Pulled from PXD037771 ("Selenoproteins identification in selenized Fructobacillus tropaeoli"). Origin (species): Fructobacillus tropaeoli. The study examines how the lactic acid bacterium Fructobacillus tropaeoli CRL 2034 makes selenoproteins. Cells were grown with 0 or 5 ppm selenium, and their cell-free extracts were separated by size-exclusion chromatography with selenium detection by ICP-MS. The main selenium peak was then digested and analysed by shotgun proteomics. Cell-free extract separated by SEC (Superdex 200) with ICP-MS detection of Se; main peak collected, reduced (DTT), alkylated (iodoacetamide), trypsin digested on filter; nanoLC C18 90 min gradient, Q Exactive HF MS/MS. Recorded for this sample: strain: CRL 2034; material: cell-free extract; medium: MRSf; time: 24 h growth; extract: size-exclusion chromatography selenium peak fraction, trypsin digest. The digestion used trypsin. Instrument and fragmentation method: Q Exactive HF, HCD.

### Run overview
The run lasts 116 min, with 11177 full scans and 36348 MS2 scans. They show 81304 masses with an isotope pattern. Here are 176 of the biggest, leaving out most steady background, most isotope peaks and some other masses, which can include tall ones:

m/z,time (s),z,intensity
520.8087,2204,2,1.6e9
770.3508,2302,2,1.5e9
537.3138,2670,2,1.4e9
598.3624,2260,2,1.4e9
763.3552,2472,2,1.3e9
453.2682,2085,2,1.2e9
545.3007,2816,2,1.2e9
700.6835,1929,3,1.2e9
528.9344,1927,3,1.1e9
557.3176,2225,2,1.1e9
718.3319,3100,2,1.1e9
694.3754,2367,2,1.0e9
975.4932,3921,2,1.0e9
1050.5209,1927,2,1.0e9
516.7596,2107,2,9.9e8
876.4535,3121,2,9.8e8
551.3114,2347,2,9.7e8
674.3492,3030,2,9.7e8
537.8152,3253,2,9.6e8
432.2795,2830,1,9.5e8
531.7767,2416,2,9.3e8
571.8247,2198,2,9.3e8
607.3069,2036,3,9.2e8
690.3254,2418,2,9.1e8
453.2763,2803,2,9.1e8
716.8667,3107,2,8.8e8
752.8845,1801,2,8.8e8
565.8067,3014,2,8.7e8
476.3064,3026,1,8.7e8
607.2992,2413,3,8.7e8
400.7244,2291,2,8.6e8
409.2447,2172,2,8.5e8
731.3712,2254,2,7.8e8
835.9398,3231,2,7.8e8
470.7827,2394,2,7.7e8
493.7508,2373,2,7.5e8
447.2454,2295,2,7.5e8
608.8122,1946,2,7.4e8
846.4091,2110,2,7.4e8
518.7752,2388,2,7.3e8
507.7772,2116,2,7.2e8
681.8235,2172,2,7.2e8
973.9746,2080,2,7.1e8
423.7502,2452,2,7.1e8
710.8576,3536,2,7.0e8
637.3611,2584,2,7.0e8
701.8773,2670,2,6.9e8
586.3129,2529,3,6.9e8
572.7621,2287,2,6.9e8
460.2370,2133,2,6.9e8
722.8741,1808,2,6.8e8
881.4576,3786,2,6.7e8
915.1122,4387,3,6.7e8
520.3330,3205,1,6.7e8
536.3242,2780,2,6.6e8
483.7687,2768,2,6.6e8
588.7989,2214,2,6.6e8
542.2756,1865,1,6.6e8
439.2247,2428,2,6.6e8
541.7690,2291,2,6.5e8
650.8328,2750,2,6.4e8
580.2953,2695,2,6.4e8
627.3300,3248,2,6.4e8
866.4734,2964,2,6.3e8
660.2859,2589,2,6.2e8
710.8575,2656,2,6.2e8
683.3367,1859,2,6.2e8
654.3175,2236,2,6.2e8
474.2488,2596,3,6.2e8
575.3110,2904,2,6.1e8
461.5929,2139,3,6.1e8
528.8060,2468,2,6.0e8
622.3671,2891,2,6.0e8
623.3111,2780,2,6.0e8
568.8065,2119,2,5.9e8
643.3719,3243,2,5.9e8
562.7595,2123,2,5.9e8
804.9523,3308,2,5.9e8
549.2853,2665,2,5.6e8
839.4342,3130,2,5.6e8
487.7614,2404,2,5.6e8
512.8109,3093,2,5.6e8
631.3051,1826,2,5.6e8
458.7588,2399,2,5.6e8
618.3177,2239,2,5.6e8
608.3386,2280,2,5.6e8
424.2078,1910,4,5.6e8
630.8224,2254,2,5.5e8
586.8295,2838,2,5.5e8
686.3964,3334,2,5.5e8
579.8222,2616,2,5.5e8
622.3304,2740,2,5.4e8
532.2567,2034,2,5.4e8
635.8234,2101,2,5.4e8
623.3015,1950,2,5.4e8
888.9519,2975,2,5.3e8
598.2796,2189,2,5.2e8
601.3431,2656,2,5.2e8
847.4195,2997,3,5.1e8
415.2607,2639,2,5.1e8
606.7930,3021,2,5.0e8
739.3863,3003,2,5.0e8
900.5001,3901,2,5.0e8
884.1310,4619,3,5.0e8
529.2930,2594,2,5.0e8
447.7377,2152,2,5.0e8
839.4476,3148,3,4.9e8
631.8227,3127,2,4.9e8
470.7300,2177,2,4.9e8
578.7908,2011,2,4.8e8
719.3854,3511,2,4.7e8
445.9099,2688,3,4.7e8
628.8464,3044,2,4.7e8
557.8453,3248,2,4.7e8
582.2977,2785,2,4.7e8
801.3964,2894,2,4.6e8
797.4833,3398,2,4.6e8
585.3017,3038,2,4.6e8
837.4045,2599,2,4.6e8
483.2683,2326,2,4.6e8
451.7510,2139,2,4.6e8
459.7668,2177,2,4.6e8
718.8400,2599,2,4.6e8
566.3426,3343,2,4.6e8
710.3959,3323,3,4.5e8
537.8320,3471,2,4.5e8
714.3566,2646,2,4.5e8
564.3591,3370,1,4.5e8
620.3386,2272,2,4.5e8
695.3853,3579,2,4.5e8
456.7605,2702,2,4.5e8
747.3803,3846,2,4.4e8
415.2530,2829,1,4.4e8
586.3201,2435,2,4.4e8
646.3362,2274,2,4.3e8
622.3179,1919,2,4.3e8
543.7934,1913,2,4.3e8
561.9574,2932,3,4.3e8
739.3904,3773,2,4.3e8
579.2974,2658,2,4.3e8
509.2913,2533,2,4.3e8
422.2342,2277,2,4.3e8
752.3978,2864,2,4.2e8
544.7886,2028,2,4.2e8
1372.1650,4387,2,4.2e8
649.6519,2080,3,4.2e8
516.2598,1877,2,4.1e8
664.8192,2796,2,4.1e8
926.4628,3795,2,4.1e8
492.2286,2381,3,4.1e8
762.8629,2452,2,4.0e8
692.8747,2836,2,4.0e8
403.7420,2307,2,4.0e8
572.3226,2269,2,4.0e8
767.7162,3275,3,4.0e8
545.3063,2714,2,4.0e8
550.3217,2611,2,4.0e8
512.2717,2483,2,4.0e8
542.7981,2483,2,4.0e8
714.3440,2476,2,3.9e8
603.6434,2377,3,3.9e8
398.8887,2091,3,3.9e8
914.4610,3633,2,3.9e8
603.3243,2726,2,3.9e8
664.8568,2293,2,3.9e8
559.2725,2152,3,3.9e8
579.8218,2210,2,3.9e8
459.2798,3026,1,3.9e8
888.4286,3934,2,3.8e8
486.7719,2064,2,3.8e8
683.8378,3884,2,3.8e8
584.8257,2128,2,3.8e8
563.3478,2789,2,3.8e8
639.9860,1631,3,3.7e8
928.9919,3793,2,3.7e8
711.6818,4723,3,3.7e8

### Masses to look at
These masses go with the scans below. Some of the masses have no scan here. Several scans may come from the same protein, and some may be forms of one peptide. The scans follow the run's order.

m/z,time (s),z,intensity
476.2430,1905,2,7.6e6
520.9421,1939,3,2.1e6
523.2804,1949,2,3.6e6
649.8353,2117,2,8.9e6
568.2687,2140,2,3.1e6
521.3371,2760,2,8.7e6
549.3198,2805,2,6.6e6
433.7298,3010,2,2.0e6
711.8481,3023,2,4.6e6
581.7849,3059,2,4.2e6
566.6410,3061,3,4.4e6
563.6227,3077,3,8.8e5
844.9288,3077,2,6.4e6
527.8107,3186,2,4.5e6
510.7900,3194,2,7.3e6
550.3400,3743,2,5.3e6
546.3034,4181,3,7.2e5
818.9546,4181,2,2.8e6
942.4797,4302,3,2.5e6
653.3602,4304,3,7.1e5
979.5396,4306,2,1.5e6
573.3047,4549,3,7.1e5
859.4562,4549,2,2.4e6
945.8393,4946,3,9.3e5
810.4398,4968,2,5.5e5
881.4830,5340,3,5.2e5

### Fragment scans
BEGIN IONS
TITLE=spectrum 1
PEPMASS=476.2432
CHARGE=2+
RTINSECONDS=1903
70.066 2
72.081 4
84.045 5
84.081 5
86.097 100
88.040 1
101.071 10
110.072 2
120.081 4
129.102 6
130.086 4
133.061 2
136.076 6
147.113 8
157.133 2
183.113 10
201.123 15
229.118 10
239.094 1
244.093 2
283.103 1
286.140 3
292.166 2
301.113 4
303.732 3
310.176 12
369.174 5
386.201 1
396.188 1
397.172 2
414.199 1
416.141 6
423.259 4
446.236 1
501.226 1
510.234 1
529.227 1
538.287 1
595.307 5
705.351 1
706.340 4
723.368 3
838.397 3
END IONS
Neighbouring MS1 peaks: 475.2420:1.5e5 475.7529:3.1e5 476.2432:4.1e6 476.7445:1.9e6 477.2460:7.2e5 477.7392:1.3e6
Match: DIQVAYDK, strong or DIQVADYK, very weak
Source protein: Phage infection protein (PIP) family (YhgE) (R53137_KAKDMLNK_00155, A0ABN9YMH4)
Marked peaks, taking the likeliest candidate: 72.081 immonium V, 84.045 immonium Q-NH3, 84.081 immonium K-NH3, 86.097 immonium L/I, 88.040 a1, 101.071 immonium Q, 129.102 y1-H2O, 130.086 y1-NH3, 136.076 immonium Y, 147.113 y1, 201.123 a2, 229.118 b2, 595.307 y5, 705.351 y6-H2O, 706.340 y6-NH3, 723.368 y6

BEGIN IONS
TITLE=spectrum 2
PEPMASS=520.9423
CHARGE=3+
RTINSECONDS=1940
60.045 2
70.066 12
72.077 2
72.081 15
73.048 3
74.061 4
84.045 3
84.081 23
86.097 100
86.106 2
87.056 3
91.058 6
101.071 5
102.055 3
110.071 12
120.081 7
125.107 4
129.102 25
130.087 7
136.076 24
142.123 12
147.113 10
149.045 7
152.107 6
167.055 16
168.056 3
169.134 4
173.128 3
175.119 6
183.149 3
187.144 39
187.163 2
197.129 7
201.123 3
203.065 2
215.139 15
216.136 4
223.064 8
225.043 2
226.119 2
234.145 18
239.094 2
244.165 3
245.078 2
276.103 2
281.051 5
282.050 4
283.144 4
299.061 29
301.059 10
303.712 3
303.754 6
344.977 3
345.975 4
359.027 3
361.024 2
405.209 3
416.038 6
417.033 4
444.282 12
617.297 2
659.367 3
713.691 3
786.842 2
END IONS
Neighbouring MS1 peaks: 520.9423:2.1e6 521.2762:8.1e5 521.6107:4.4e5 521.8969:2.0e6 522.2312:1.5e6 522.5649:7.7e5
Match: LTLSDEDKSQPISK, strong
Source protein: DNA-directed DNA polymerase (FTRO_0070810, A0A3F3H4G5)
Marked peaks: 60.045 immonium S, 70.066 immonium P, 74.061 y1++, 84.045 immonium E-H2O, 84.081 immonium K-NH3, 86.097 immonium L/I, 101.071 immonium Q, 102.055 immonium E, 129.102 y1-H2O, 130.087 y1-NH3, 147.113 y1, 173.128 int(LS-CO), 187.144 a2, 197.129 b2-H2O, 201.123 int(LS), 203.065 int(SD), 215.139 b2, 216.136 y2-H2O, 226.119 int(QP), 234.145 y2, 245.078 int(DE), 444.282 y4, 617.297 y11++, 659.367 y6

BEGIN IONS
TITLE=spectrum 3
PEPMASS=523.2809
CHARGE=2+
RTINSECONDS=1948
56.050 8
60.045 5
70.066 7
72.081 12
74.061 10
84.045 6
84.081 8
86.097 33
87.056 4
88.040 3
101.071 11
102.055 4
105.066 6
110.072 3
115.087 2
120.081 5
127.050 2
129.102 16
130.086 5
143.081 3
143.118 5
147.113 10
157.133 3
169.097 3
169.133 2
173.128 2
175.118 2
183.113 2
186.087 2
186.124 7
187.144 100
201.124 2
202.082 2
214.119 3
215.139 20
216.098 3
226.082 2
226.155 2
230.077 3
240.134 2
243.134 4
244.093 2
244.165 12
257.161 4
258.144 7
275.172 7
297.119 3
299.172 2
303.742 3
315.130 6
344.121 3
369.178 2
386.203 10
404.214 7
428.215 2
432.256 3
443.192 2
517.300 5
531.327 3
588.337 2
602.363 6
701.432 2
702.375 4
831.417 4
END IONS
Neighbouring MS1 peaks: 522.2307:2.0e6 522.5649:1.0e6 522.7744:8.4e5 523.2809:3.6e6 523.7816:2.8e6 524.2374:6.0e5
Match: TLENAIEQK, very strong
Source protein: DNA-directed DNA polymerase (FTRO_0070810, A0A3F3H4G5)
Marked peaks: 74.061 a1, 84.045 immonium E-H2O, 84.081 immonium K-NH3, 86.097 immonium L/I, 87.056 immonium N, 101.071 immonium Q, 102.055 immonium E, 129.102 y1-H2O, 130.086 y1-NH3, 147.113 y1, 186.087 int(NA), 187.144 a2, 215.139 b2, 216.098 int(EN-CO), 226.082 int(EN-H2O), 243.134 int(LE), 244.093 int(EN), 257.161 y2-H2O, 258.144 y2-NH3, 275.172 y2, 297.119 int(ENA-H2O), 299.172 int(NAI), 315.130 int(ENA), 386.203 y3-H2O, 404.214 y3, 428.215 int(LENA), 517.300 y4, 588.337 y5, 702.375 y6, 831.417 y7

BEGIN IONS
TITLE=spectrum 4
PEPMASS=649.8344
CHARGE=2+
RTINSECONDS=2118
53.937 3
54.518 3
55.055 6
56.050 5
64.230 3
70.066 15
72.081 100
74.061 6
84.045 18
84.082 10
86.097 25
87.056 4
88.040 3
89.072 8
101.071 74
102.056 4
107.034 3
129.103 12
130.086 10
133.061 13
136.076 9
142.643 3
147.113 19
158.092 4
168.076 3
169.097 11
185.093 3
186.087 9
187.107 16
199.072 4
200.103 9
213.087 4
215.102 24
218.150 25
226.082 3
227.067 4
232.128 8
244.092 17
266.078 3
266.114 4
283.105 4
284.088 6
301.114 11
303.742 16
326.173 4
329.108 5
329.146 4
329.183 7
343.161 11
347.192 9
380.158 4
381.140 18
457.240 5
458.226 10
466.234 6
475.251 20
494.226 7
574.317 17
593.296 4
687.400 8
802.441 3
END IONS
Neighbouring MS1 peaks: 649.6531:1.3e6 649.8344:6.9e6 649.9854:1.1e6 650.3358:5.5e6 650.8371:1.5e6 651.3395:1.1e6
Match: VDQGPDLVQEAK, very strong
Source protein: DNA-directed DNA polymerase (FTRO_0070810, A0A3F3H4G5)
Marked peaks: 70.066 immonium P, 72.081 immonium V, 84.045 immonium E-H2O, 84.082 immonium K-NH3, 86.097 immonium L/I, 88.040 immonium D, 101.071 immonium Q, 102.056 immonium E, 129.103 y1-H2O, 130.086 y1-NH3, 147.113 y1, 158.092 int(QG-CO), 185.093 int(PD-CO), 186.087 int(QG), 187.107 a2, 213.087 int(PD), 215.102 b2, 218.150 y2, 244.092 int(DQ), 301.114 int(DQG), 326.173 int(PDL), 329.146 int(QEA), 329.183 y3-H2O, 343.161 b3, 347.192 y3, 457.240 y4-H2O, 458.226 y4-NH3, 475.251 y4, 574.317 y5, 687.400 y6

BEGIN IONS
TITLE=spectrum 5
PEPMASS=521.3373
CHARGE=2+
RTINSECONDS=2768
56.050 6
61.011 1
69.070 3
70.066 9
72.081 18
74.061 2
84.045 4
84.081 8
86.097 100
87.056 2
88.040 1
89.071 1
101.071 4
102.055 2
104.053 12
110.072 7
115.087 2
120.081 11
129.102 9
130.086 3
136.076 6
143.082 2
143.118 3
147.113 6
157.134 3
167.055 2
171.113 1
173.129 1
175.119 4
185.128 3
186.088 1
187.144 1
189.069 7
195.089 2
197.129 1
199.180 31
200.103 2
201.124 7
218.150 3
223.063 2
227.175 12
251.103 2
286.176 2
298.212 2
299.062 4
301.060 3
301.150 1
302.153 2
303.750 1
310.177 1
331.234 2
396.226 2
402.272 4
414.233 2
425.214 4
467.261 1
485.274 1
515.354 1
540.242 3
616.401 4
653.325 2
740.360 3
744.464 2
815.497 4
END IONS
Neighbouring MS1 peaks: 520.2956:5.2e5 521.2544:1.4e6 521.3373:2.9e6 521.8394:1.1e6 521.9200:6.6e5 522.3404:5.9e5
Match: ILAQTIALAK, very strong
Source protein: DNA polymerase III subunit alpha (dnaE, A0A3F3GZK1)
Marked peaks: 74.061 immonium T, 84.045 immonium Q-NH3, 84.081 immonium K-NH3, 86.097 immonium L/I, 101.071 immonium Q, 129.102 y1-H2O, 130.086 y1-NH3, 147.113 y1, 157.134 int(LA-CO), 185.128 int(LA), 199.180 a2, 200.103 int(AQ), 201.124 y2-NH3, 218.150 y2, 227.175 b2, 286.176 int(TIA), 298.212 b3, 301.150 int(AQT), 331.234 y3, 402.272 y4, 414.233 int(LAQT), 515.354 y5, 616.401 y6, 744.464 y7, 815.497 y8
Probable second peptide in the scan: MGLSLDYSR, 2+, precursor 521.26. Ions: 175.119 y1, 189.069 b2, 302.153 b3, 425.214 y3, 540.242 y4, 653.325 y5, 740.360 y6

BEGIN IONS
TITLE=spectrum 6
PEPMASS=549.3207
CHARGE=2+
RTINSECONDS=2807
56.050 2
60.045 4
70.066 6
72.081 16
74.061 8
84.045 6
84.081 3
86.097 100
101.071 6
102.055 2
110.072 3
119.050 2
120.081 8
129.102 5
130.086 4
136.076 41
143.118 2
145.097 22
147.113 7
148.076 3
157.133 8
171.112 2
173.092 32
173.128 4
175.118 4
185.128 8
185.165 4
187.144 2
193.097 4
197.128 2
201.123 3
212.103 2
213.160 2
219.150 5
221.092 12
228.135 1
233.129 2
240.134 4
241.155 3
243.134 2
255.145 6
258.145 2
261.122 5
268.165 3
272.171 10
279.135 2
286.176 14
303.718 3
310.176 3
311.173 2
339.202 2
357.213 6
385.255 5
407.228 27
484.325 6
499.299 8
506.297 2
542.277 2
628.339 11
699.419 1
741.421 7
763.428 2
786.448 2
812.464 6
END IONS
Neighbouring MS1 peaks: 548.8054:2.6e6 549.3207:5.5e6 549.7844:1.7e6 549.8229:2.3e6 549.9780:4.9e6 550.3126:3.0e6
Match: TALAIENLPR, very strong
Source protein: DNA polymerase III subunit alpha (dnaE, A0A3F3GZK1)
Marked peaks: 70.066 immonium P, 74.061 a1, 84.045 immonium E-H2O, 86.097 immonium L/I, 102.055 immonium E, 145.097 a2, 157.133 int(AL-CO), 173.092 b2, 175.118 y1, 185.128 int(AL), 228.135 int(NL), 243.134 int(IE), 255.145 y2-NH3, 268.165 b3-H2O, 272.171 y2, 286.176 b3, 339.202 b4-H2O, 357.213 b4, 385.255 y3, 499.299 y4, 628.339 y5, 741.421 y6, 812.464 y7

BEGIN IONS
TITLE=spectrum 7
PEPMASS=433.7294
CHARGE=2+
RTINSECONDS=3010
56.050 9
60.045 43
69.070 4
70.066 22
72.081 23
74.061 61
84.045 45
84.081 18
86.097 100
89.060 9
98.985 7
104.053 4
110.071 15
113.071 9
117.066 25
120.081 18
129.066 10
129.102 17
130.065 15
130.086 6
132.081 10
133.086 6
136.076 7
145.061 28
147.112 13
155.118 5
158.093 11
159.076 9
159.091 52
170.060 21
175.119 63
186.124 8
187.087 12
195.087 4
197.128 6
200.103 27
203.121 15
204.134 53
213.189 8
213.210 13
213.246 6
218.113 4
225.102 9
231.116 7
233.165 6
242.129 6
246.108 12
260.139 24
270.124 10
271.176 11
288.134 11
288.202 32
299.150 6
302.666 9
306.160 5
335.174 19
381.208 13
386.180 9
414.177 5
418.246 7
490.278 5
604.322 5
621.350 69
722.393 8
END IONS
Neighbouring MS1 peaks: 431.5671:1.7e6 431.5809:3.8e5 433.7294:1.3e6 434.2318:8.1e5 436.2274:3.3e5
Match: SGTWFLR, strong
Source protein: DNA polymerase III subunit alpha (dnaE, A0A3F3GZK1)
Marked peaks: 60.045 a1, 74.061 immonium T, 86.097 immonium L/I, 117.066 a2, 120.081 immonium F, 145.061 b2, 158.093 y1-NH3, 159.076 int(GT), 159.091 immonium W, 175.119 y1, 218.113 a3, 246.108 b3, 260.139 int(TW-CO), 270.124 int(TW-H2O), 271.176 y2-NH3, 288.134 int(TW), 288.202 y2, 302.666 y4-NH3++, 381.208 y6-H2O++, 414.177 b4-H2O, 418.246 y3-NH3, 604.322 y4-NH3, 621.350 y4, 722.393 y5

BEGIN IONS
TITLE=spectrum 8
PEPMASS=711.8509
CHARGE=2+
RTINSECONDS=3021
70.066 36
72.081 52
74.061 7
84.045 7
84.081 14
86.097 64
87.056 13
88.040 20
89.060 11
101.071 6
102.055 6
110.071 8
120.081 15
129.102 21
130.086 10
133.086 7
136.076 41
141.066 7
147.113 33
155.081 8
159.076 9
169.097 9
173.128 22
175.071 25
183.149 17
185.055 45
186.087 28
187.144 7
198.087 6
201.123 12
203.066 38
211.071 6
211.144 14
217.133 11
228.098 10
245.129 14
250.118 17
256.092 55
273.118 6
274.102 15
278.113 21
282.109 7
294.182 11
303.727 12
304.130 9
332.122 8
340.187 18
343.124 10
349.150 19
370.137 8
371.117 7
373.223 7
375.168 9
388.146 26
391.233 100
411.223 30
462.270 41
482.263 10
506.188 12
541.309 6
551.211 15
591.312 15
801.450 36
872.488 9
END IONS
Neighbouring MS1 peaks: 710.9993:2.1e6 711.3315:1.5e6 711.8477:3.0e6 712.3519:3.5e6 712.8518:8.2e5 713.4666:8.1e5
Match: DSANYAPIEAPFK, very strong
Source protein: DNA-directed DNA polymerase (FTRO_0070810, A0A3F3H4G5)
Marked peaks: 70.066 immonium P, 84.045 immonium E-H2O, 84.081 immonium K-NH3, 86.097 immonium L/I, 87.056 immonium N, 88.040 a1, 102.055 immonium E, 120.081 immonium F, 129.102 y1-H2O, 130.086 y1-NH3, 136.076 immonium Y, 141.066 int(SA-H2O), 147.113 y1, 159.076 int(SA), 169.097 int(AP), 175.071 a2, 183.149 int(PI-CO), 185.055 b2-H2O, 186.087 int(AN), 203.066 b2, 211.144 int(PI), 217.133 int(PF-CO), 245.129 int(PF), 250.118 int(NY-CO), 256.092 b3-H2O, 273.118 int(SAN), 274.102 b3, 278.113 int(NY), 294.182 y2, 340.187 int(PIE), 349.150 int(ANY), 370.137 b4-H2O, 371.117 b4-NH3, 373.223 y3-H2O, 388.146 b4, 391.233 y3, 411.223 int(APIE), 462.270 y4, 551.211 b5, 591.312 y5, 801.450 y7, 872.488 y8

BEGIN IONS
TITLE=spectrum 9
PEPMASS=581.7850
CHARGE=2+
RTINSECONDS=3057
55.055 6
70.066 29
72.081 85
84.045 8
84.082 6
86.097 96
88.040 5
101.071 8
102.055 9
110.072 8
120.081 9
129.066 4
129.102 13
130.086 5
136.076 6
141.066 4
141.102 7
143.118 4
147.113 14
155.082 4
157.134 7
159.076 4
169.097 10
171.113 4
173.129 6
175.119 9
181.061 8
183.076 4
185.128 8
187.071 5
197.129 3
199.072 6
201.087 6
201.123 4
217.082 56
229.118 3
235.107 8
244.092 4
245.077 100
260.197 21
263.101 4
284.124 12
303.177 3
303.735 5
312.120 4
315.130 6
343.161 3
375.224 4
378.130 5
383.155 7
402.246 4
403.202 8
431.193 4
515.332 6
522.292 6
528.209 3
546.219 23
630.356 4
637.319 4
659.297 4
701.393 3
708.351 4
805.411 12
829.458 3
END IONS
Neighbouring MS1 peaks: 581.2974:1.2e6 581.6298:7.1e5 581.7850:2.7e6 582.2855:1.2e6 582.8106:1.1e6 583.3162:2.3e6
Match: DELPADFDIK, very strong
Source protein: DNA polymerase III subunit alpha (dnaE, A0A3F3GZK1)
Marked peaks: 70.066 immonium P, 84.045 immonium E-H2O, 84.082 immonium K-NH3, 86.097 immonium L/I, 88.040 a1, 102.055 immonium E, 120.081 immonium F, 129.102 y1-H2O, 130.086 y1-NH3, 141.102 int(PA-CO), 147.113 y1, 159.076 int(AD-CO), 169.097 int(PA), 187.071 int(AD), 201.123 int(DI-CO), 217.082 a2, 229.118 int(DI), 235.107 int(DF-CO), 245.077 b2, 260.197 y2, 263.101 int(DF), 284.124 int(PAD), 375.224 y3, 378.130 int(DFD), 431.193 int(PADF), 522.292 y4, 546.219 int(PADFD), 637.319 y5, 708.351 y6, 805.411 y7

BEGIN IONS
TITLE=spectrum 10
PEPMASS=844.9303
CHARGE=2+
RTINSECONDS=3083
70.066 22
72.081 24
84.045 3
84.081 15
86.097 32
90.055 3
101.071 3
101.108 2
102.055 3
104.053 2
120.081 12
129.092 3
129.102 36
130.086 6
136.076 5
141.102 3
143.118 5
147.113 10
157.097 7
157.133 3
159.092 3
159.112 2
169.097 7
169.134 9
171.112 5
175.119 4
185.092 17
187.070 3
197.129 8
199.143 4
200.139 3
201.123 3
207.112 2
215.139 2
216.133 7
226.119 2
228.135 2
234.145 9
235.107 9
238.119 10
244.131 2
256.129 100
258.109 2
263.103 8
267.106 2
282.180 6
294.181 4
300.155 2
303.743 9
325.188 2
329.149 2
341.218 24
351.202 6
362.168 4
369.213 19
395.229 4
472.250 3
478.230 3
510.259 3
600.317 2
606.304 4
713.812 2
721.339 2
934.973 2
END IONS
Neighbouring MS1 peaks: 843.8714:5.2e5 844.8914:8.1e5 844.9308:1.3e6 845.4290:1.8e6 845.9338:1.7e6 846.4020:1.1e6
Match: SPALPVFQQDSGLDSK, strong
Source protein: DNA polymerase III subunit alpha (dnaE, A0A3F3GZK1)
Marked peaks: 70.066 immonium P, 72.081 immonium V, 84.045 immonium Q-NH3, 84.081 immonium K-NH3, 86.097 immonium L/I, 101.071 immonium Q, 101.108 immonium K, 120.081 immonium F, 129.102 y1-H2O, 130.086 y1-NH3, 141.102 int(PA-CO), 143.118 int(GL-CO), 147.113 y1, 157.097 a2, 169.097 int(PA), 169.134 int(PV-CO), 171.112 int(GL), 185.092 b2, 197.129 int(PV), 216.133 y2-H2O, 228.135 a3, 234.145 y2, 238.119 b3-H2O, 256.129 b3, 282.180 int(PAL), 341.218 a4, 351.202 b4-H2O, 369.213 b4, 600.317 int(PVFQQ), 606.304 y6, 721.339 y7

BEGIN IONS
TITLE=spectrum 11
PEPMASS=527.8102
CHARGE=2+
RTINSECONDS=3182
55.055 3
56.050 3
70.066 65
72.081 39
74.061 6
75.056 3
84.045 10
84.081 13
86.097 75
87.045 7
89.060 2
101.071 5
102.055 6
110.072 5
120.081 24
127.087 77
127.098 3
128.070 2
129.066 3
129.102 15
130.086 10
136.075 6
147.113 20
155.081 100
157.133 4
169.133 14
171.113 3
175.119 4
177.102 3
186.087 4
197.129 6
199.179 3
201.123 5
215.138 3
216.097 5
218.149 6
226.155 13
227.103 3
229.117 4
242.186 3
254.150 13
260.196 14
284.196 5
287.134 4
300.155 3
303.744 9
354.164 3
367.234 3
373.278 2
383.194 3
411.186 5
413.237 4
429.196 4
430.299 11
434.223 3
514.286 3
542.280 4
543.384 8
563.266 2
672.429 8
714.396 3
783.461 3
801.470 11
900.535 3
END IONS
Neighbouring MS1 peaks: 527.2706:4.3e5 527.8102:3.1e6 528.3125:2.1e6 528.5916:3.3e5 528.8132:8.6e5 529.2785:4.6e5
Match: GPVEELGLLK, very strong
Source protein: DNA polymerase III subunit alpha (dnaE, A0A3F3GZK1)
Marked peaks: 70.066 immonium P, 72.081 immonium V, 84.045 immonium E-H2O, 84.081 immonium K-NH3, 86.097 immonium L/I, 102.055 immonium E, 127.087 a2, 129.102 y1-H2O, 130.086 y1-NH3, 147.113 y1, 155.081 b2, 169.133 int(PV-CO), 171.113 int(LG), 197.129 int(PV), 201.123 int(VE-CO), 226.155 a3, 229.117 int(VE), 242.186 y2-H2O, 254.150 b3, 260.196 y2, 284.196 int(LGL), 300.155 int(ELG), 373.278 y3, 383.194 b4, 413.237 int(ELGL), 429.196 int(EELG), 430.299 y4, 543.384 y5, 672.429 y6, 783.461 y7-H2O, 801.470 y7, 900.535 y8

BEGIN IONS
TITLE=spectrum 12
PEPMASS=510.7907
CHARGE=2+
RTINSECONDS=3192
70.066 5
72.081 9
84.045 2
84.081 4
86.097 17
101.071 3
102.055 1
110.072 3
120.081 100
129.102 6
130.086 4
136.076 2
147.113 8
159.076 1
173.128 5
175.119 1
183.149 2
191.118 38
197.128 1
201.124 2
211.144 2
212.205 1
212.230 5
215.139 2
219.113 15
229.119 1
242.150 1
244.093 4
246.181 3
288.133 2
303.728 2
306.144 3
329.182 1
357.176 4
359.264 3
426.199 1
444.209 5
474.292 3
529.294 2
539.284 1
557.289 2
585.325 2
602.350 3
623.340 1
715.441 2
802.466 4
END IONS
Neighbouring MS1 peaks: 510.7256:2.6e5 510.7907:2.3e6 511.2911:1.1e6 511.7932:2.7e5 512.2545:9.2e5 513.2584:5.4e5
Match: FASLQDLVK, very strong
Source protein: DNA polymerase III subunit alpha (dnaE, A0A3F3GZK1)
Marked peaks: 72.081 immonium V, 84.045 immonium Q-NH3, 84.081 immonium K-NH3, 86.097 immonium L/I, 101.071 immonium Q, 120.081 immonium F, 129.102 y1-H2O, 130.086 y1-NH3, 147.113 y1, 159.076 int(AS), 173.128 int(SL-CO), 191.118 a2, 201.124 int(SL), 219.113 b2, 229.119 int(DL), 242.150 int(LQ), 244.093 int(QD), 246.181 y2, 288.133 b3-H2O, 306.144 b3, 329.182 int(SLQ), 357.176 int(LQD), 359.264 y3, 444.209 int(SLQD), 474.292 y4, 585.325 y5-NH3, 602.350 y5, 715.441 y6, 802.466 y7

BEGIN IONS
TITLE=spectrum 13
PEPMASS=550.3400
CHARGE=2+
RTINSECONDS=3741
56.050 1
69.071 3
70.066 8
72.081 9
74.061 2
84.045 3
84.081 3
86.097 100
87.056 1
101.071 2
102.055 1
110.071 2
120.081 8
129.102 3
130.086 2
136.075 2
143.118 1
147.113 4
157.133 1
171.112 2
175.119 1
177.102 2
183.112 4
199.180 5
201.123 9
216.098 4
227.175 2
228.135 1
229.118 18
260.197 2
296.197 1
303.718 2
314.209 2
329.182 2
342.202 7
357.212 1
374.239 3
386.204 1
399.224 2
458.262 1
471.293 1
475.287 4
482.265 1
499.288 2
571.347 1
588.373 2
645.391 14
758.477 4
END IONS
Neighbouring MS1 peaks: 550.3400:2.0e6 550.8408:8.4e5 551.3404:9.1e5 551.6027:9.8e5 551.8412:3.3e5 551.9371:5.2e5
Match: IDILGLTNLK, very strong
Source protein: DNA polymerase III subunit alpha (dnaE, A0A3F3GZK1)
Marked peaks: 74.061 immonium T, 84.081 immonium K-NH3, 86.097 immonium L/I, 87.056 immonium N, 129.102 y1-H2O, 130.086 y1-NH3, 143.118 int(LG-CO), 147.113 y1, 171.112 int(LG), 199.180 int(IL-CO), 201.123 a2, 216.098 int(TN), 227.175 int(IL), 228.135 int(NL), 229.118 b2, 260.197 y2, 314.209 a3, 329.182 int(LTN), 342.202 b3, 357.212 y3-NH3, 374.239 y3, 386.204 int(GLTN), 399.224 int(DILG), 458.262 y4-NH3, 475.287 y4, 571.347 y5-NH3, 588.373 y5, 645.391 y6, 758.477 y7

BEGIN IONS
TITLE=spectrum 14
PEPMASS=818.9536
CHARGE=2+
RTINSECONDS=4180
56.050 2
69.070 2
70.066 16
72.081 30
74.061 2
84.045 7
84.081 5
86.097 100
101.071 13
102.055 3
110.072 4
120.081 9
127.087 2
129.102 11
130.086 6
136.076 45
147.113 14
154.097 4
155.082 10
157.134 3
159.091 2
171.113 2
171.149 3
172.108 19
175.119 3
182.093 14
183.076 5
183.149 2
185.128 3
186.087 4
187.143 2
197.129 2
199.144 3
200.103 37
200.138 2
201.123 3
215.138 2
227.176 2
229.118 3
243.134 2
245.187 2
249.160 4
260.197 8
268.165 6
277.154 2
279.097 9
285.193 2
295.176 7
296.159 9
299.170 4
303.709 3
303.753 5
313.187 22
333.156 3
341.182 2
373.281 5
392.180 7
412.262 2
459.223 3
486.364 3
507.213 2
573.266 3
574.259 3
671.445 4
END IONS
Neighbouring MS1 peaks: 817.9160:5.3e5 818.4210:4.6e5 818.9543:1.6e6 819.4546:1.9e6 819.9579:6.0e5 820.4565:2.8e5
Match: QAIYDLDFGQLLIK, very strong
Source protein: DNA polymerase III subunit alpha (dnaE, A0A3F3GZK1)
Marked peaks: 84.045 immonium Q-NH3, 84.081 immonium K-NH3, 86.097 immonium L/I, 101.071 a1, 120.081 immonium F, 129.102 y1-H2O, 130.086 y1-NH3, 136.076 immonium Y, 147.113 y1, 157.134 int(AI-CO), 172.108 a2, 182.093 b2-H2O, 183.076 b2-NH3, 185.128 int(AI), 186.087 int(GQ), 200.103 b2, 201.123 int(DL-CO), 227.176 int(LL), 229.118 int(DL), 249.160 int(IY-CO), 260.197 y2, 277.154 int(IY), 279.097 int(YD), 285.193 a3, 295.176 b3-H2O, 296.159 b3-NH3, 299.170 int(GQL), 313.187 b3, 333.156 int(FGQ), 373.281 y3, 392.180 int(IYD), 459.223 b4-NH3, 486.364 y4, 573.266 b5-H2O, 671.445 y6

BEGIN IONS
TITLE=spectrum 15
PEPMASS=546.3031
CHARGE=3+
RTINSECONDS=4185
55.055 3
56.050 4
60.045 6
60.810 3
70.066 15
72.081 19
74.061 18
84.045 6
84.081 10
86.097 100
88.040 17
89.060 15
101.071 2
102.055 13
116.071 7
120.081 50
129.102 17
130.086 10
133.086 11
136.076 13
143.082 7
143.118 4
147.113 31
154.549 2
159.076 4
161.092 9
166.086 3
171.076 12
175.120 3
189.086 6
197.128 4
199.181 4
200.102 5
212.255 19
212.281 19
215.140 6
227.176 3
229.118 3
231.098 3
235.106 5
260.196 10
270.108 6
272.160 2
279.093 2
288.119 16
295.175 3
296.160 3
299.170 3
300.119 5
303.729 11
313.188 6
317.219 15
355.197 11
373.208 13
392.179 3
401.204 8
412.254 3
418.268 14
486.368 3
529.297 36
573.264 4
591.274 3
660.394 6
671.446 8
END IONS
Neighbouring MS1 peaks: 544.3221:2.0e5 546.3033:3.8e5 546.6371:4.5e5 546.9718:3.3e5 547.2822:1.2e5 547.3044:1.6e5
The same neutral mass as scan 14, in a different charge state and at about the same time. The peaks in common include scan 14's b2, b3, y1, y2, y4 and y6.
Match: QAIYDLDFGQLLIK, very strong
Source protein: DNA polymerase III subunit alpha (dnaE, A0A3F3GZK1)
Marked peaks: 74.061 y1++, 84.045 immonium Q-NH3, 84.081 immonium K-NH3, 86.097 immonium L/I, 88.040 immonium D, 101.071 a1, 120.081 immonium F, 129.102 y1-H2O, 130.086 y1-NH3, 136.076 immonium Y, 147.113 y1, 200.102 b2, 260.196 y2, 295.175 b3-H2O, 296.160 b3-NH3, 299.170 int(GQL), 313.188 b3, 392.179 int(IYD), 412.254 int(GQLL), 486.368 y4, 573.264 b5-H2O, 591.274 b5, 671.446 y6

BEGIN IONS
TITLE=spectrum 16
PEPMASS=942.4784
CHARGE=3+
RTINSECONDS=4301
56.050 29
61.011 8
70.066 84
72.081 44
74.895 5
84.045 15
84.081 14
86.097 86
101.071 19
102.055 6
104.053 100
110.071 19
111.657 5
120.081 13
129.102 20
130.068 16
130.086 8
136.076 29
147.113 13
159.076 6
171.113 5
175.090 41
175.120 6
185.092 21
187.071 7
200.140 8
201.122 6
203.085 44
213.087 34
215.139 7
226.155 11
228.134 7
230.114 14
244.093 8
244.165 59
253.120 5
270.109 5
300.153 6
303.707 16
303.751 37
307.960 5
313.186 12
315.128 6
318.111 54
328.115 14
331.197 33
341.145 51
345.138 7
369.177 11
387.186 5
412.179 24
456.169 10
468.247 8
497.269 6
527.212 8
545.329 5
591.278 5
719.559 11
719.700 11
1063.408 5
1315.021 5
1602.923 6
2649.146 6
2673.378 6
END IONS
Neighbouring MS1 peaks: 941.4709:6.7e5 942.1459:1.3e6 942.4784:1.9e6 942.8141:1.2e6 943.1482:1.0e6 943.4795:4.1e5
Match: MADPDQALQFADLAGHLDGLSLTLSPK isolated at M+1, weak
Source protein: a variant or close relative of DNA polymerase III subunit alpha (dnaE, A0A3F3GZK1), if the peptide is right
Marked peaks: 70.066 immonium P, 84.045 immonium Q-NH3, 84.081 immonium K-NH3, 86.097 immonium L/I, 101.071 immonium Q, 104.053 immonium M, 110.071 immonium H, 120.081 immonium F, 129.102 y1-H2O, 130.086 y1-NH3, 147.113 y1, 159.076 int(AD-CO), 171.113 int(GL), 175.090 a2, 185.092 int(SP), 187.071 int(AD), 201.122 int(LS), 203.085 b2, 213.087 int(DP), 215.139 int(LT), 226.155 y2-H2O, 244.093 int(DQ), 244.165 y2, 300.153 int(ADL), 313.186 y3-H2O, 315.128 int(DQA), 318.111 b3, 328.115 int(DPD), 331.197 y3, 341.145 int(PDQ), 412.179 int(PDQA), 456.169 int(DPDQ), 545.329 y5

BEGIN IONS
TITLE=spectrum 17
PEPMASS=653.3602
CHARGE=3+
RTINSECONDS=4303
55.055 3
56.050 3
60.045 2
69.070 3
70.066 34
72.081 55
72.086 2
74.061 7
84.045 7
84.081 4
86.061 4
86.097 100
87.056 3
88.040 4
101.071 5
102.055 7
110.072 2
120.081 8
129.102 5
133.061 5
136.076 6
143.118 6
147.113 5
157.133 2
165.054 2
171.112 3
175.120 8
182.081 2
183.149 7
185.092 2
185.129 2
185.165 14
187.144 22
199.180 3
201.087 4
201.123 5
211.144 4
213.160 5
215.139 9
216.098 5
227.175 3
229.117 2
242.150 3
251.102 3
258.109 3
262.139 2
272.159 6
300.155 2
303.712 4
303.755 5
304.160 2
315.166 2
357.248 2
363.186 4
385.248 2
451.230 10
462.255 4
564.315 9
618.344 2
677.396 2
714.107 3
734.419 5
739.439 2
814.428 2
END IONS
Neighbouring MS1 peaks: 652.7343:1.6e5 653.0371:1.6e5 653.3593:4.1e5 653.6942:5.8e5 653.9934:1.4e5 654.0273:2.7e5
Match: TLGITNVDPLAEGLLFER, strong
Source protein: DNA polymerase III subunit alpha (dnaE, A0A3F3GZK1)
Marked peaks: 70.066 immonium P, 72.081 immonium V, 74.061 a1, 84.045 immonium E-H2O, 86.097 immonium L/I, 87.056 immonium N, 88.040 immonium D, 102.055 immonium E, 120.081 immonium F, 143.118 int(LG-CO), 157.133 int(LA-CO), 171.112 int(LG), 175.120 y1, 183.149 int(PL-CO), 185.129 int(LA), 187.144 a2, 199.180 int(LL-CO), 201.087 int(AE), 211.144 int(PL), 215.139 b2, 216.098 int(TN), 227.175 int(LL), 258.109 int(AEG), 272.159 b3, 300.155 int(EGL), 304.160 y2, 315.166 int(TNV), 357.248 a4, 385.248 b4, 451.230 y3, 564.315 y4, 677.396 y5, 734.419 y6, 814.428 b8

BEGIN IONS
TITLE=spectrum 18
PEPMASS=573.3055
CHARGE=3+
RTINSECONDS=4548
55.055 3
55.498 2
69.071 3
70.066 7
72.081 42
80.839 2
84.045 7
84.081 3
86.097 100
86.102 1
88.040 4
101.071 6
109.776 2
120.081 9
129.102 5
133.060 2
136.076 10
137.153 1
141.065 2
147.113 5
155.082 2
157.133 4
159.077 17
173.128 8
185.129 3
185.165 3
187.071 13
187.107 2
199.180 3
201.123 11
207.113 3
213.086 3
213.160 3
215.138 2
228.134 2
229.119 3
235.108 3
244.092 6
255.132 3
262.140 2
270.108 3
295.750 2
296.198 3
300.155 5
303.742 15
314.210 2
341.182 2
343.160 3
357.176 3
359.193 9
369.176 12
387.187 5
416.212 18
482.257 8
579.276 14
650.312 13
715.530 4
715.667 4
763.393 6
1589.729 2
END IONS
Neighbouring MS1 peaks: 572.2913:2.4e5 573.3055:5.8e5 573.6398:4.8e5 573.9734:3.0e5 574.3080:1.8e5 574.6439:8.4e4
Match: DALSILDQVIAYGPDK, very strong
Source protein: DNA-directed DNA polymerase (FTRO_0070810, A0A3F3H4G5)
Marked peaks: 70.066 immonium P, 72.081 immonium V, 84.045 immonium Q-NH3, 84.081 immonium K-NH3, 86.097 immonium L/I, 88.040 a1, 101.071 immonium Q, 129.102 y1-H2O, 136.076 immonium Y, 147.113 y1, 155.082 int(GP), 157.133 int(AL-CO), 159.077 a2, 173.128 int(LS-CO), 185.129 int(AL), 185.165 int(VI-CO), 187.071 b2, 201.123 int(LS), 207.113 int(AY-CO), 213.086 int(PD), 213.160 int(VI), 228.134 int(QV), 229.119 int(LD), 235.108 int(AY), 244.092 int(DQ), 262.140 y2, 270.108 int(GPD), 300.155 b3, 341.182 y3-H2O, 343.160 int(DQV), 357.176 int(LDQ), 359.193 y3, 369.176 b4-H2O, 387.187 b4, 416.212 y4, 482.257 b5-H2O, 579.276 y5, 650.312 y6, 763.393 y7

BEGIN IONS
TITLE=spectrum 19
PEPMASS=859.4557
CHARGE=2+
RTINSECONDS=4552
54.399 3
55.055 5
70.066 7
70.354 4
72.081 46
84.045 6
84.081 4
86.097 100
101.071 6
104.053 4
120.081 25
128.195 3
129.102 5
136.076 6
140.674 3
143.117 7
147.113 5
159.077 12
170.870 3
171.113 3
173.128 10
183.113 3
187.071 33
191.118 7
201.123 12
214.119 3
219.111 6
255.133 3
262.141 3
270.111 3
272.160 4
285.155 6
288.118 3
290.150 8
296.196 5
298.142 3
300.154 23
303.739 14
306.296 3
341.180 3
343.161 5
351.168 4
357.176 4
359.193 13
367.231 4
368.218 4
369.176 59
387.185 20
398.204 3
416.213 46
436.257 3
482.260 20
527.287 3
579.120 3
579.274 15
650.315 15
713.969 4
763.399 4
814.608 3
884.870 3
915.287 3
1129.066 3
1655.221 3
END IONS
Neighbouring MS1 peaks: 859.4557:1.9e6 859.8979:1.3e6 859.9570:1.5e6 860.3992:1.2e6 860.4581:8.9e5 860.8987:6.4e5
Same neutral mass as scan 18, in a different charge state and at about the same time. Recurring here: that scan's b4, y1, y2, y3, y4, y5, y6 and y7.
Match: DALSILDQVIAYGPDK, very strong
Source protein: DNA-directed DNA polymerase (FTRO_0070810, A0A3F3H4G5)
Marked peaks: 70.066 immonium P, 72.081 immonium V, 84.045 immonium Q-NH3, 84.081 immonium K-NH3, 86.097 immonium L/I, 101.071 immonium Q, 129.102 y1-H2O, 136.076 immonium Y, 147.113 y1, 159.077 a2, 173.128 int(LS-CO), 183.113 int(LS-H2O), 187.071 b2, 201.123 int(LS), 262.141 y2, 272.160 a3, 300.154 b3, 341.180 y3-H2O, 343.161 int(DQV), 357.176 int(LDQ), 359.193 y3, 369.176 b4-H2O, 387.185 b4, 398.204 y4-H2O, 416.213 y4, 482.260 b5-H2O, 579.274 y5, 650.315 y6, 763.399 y7

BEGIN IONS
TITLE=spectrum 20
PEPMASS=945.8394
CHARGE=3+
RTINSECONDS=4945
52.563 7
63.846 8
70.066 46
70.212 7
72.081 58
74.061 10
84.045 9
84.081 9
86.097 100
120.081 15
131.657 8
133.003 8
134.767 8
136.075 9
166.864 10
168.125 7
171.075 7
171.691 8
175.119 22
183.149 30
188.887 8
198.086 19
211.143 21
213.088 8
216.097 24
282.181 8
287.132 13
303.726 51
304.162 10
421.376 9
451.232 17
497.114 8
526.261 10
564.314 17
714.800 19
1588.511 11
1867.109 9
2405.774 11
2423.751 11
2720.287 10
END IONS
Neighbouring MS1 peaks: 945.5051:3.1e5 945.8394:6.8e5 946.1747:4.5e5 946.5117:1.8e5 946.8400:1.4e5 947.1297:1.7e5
Match: GSAAGSLVAYTLGITNVDPLAEGLLFER isolated at M+1, weak
Source protein: DNA polymerase III subunit alpha (dnaE, A0A3F3GZK1), if the peptide is right
Marked peaks: 70.066 immonium P, 72.081 immonium V, 74.061 immonium T, 84.045 immonium E-H2O, 86.097 immonium L/I, 120.081 immonium F, 136.075 immonium Y, 175.119 y1, 183.149 int(PL-CO), 198.086 b3-H2O, 211.143 int(PL), 213.088 int(DP), 216.097 b3, 282.181 int(PLA), 287.132 b4, 304.162 y2, 451.232 y3, 526.261 b7-H2O, 564.314 y4

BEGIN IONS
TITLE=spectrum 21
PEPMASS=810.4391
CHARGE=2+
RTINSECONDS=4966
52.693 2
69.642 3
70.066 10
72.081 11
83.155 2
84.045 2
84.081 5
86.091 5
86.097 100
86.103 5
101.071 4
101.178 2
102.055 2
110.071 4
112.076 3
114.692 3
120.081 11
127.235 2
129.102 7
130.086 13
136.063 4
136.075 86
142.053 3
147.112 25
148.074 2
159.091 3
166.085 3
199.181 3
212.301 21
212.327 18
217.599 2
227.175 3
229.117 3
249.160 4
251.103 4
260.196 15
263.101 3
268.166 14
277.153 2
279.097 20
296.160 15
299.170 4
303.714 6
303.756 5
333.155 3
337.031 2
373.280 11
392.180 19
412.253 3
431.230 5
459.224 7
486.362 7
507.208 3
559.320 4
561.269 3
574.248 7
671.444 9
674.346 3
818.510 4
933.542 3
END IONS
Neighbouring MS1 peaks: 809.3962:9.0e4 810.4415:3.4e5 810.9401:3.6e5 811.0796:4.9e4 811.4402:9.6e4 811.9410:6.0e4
Compared with scan 15, this peptide measures about 17.02 Da lighter. Shared peaks include that scan's y1, y2, y4 and y6. Moved by the same mass: that scan's b3 to 296.160, b5 to 574.248.
Match: [Gln->pyro-Glu]-QAIYDLDFGQLLIK, very strong
Source protein: DNA polymerase III subunit alpha (dnaE, A0A3F3GZK1)
Marked peaks: 84.045 a1, 84.081 immonium K-NH3, 86.097 immonium L/I, 101.071 immonium Q, 120.081 immonium F, 129.102 y1-H2O, 130.086 y1-NH3, 136.075 immonium Y, 147.112 y1, 199.181 int(LL-CO), 227.175 int(LL), 229.117 int(DL), 249.160 int(IY-CO), 251.103 int(YD-CO), 260.196 y2, 263.101 int(DF), 268.166 a3, 277.153 int(IY), 279.097 int(YD), 296.160 b3, 299.170 int(GQL), 333.155 int(FGQ), 373.280 y3, 392.180 int(IYD), 412.253 int(GQLL), 431.230 a4, 459.224 b4, 486.362 y4, 507.208 int(YDLD), 574.248 b5, 671.444 y6, 818.510 y7, 933.542 y8

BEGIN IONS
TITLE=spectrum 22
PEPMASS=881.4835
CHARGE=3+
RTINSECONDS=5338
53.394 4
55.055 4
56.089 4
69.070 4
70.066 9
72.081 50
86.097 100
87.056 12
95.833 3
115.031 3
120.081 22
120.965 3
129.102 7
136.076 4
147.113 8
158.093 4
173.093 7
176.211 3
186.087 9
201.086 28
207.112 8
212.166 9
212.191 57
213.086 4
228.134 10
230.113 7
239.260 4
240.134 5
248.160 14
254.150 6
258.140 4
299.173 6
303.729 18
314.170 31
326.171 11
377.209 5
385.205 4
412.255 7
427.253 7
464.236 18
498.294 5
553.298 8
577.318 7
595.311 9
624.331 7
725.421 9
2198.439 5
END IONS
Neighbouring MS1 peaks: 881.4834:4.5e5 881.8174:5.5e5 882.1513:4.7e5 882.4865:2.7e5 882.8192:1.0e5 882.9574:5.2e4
Match: AELLANLPDLINAVSFGDLVLSETK, strong
Source protein: DNA polymerase III subunit alpha (dnaE, A0A3F3GZK1)
Marked peaks: 70.066 immonium P, 72.081 immonium V, 86.097 immonium L/I, 87.056 immonium N, 120.081 immonium F, 129.102 y1-H2O, 147.113 y1, 158.093 int(AN-CO), 173.093 a2, 186.087 int(AN), 201.086 b2, 213.086 int(PD), 228.134 int(NL), 248.160 y2, 299.173 int(LAN), 314.170 b3, 326.171 int(LPD), 377.209 y3, 385.205 int(GDLV), 412.255 int(LLAN), 427.253 b4, 464.236 y4, 498.294 b5, 553.298 int(PDLIN), 577.318 y5, 595.311 b6-NH3, 624.331 int(PDLINA), 725.421 b7

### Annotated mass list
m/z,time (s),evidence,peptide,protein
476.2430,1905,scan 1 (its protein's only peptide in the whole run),DIQVAYDK,Phage infection protein (PIP) family (YhgE) (A0ABN9YMH4) (rests on one peptide)
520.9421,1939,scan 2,LTLSDEDKSQPISK,DNA-directed DNA polymerase (A0A3F3H4G5)
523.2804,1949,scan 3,TLENAIEQK,DNA-directed DNA polymerase (A0A3F3H4G5)
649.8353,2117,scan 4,VDQGPDLVQEAK,DNA-directed DNA polymerase (A0A3F3H4G5)
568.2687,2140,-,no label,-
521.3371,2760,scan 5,ILAQTIALAK,dnaE
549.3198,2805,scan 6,TALAIENLPR,dnaE
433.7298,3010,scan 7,SGTWFLR,dnaE
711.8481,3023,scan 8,DSANYAPIEAPFK,DNA-directed DNA polymerase (A0A3F3H4G5)
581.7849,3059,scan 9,DELPADFDIK,dnaE
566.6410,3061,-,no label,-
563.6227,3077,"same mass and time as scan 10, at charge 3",SPALPVFQQDSGLDSK,dnaE
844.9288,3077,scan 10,SPALPVFQQDSGLDSK,dnaE
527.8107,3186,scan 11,GPVEELGLLK,dnaE
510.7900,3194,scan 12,FASLQDLVK,dnaE
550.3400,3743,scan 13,IDILGLTNLK,dnaE
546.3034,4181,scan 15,QAIYDLDFGQLLIK,dnaE
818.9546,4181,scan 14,QAIYDLDFGQLLIK,dnaE
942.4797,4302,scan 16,MADPDQALQFADLAGHLDGLSLTLSPK isolated at M+1 (uncertain),"a variant or close relative of dnaE, if the peptide is right"
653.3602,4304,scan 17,TLGITNVDPLAEGLLFER,dnaE
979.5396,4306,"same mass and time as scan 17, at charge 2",TLGITNVDPLAEGLLFER,dnaE
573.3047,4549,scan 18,DALSILDQVIAYGPDK,DNA-directed DNA polymerase (A0A3F3H4G5)
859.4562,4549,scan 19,DALSILDQVIAYGPDK,DNA-directed DNA polymerase (A0A3F3H4G5)
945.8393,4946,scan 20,GSAAGSLVAYTLGITNVDPLAEGLLFER isolated at M+1 (uncertain),"dnaE, if the peptide is right"
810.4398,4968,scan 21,[Gln->pyro-Glu]-QAIYDLDFGQLLIK,dnaE
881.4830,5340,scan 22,AELLANLPDLINAVSFGDLVLSETK,dnaE

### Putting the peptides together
- Scans 2, 3, 4, 8, 18 and 19: 5 peptides of DNA-directed DNA polymerase (FTRO_0070810, A0A3F3H4G5). These scans cover residues 27-35, 96-108, 203-218, 341-354 and 624-635 of its 653 residues.
- Scans 5, 6, 7, 9, 10, 11, 12, 13, 14, 15, 17, 21 and 22: 11 peptides of DNA polymerase III subunit alpha (dnaE, A0A3F3GZK1). These scans cover residues 266-281, 358-375, 472-495, 532-571, 835-843, 872-896 and 1056-1062 of its 1133 residues. Scans 16 and 20 may belong here too.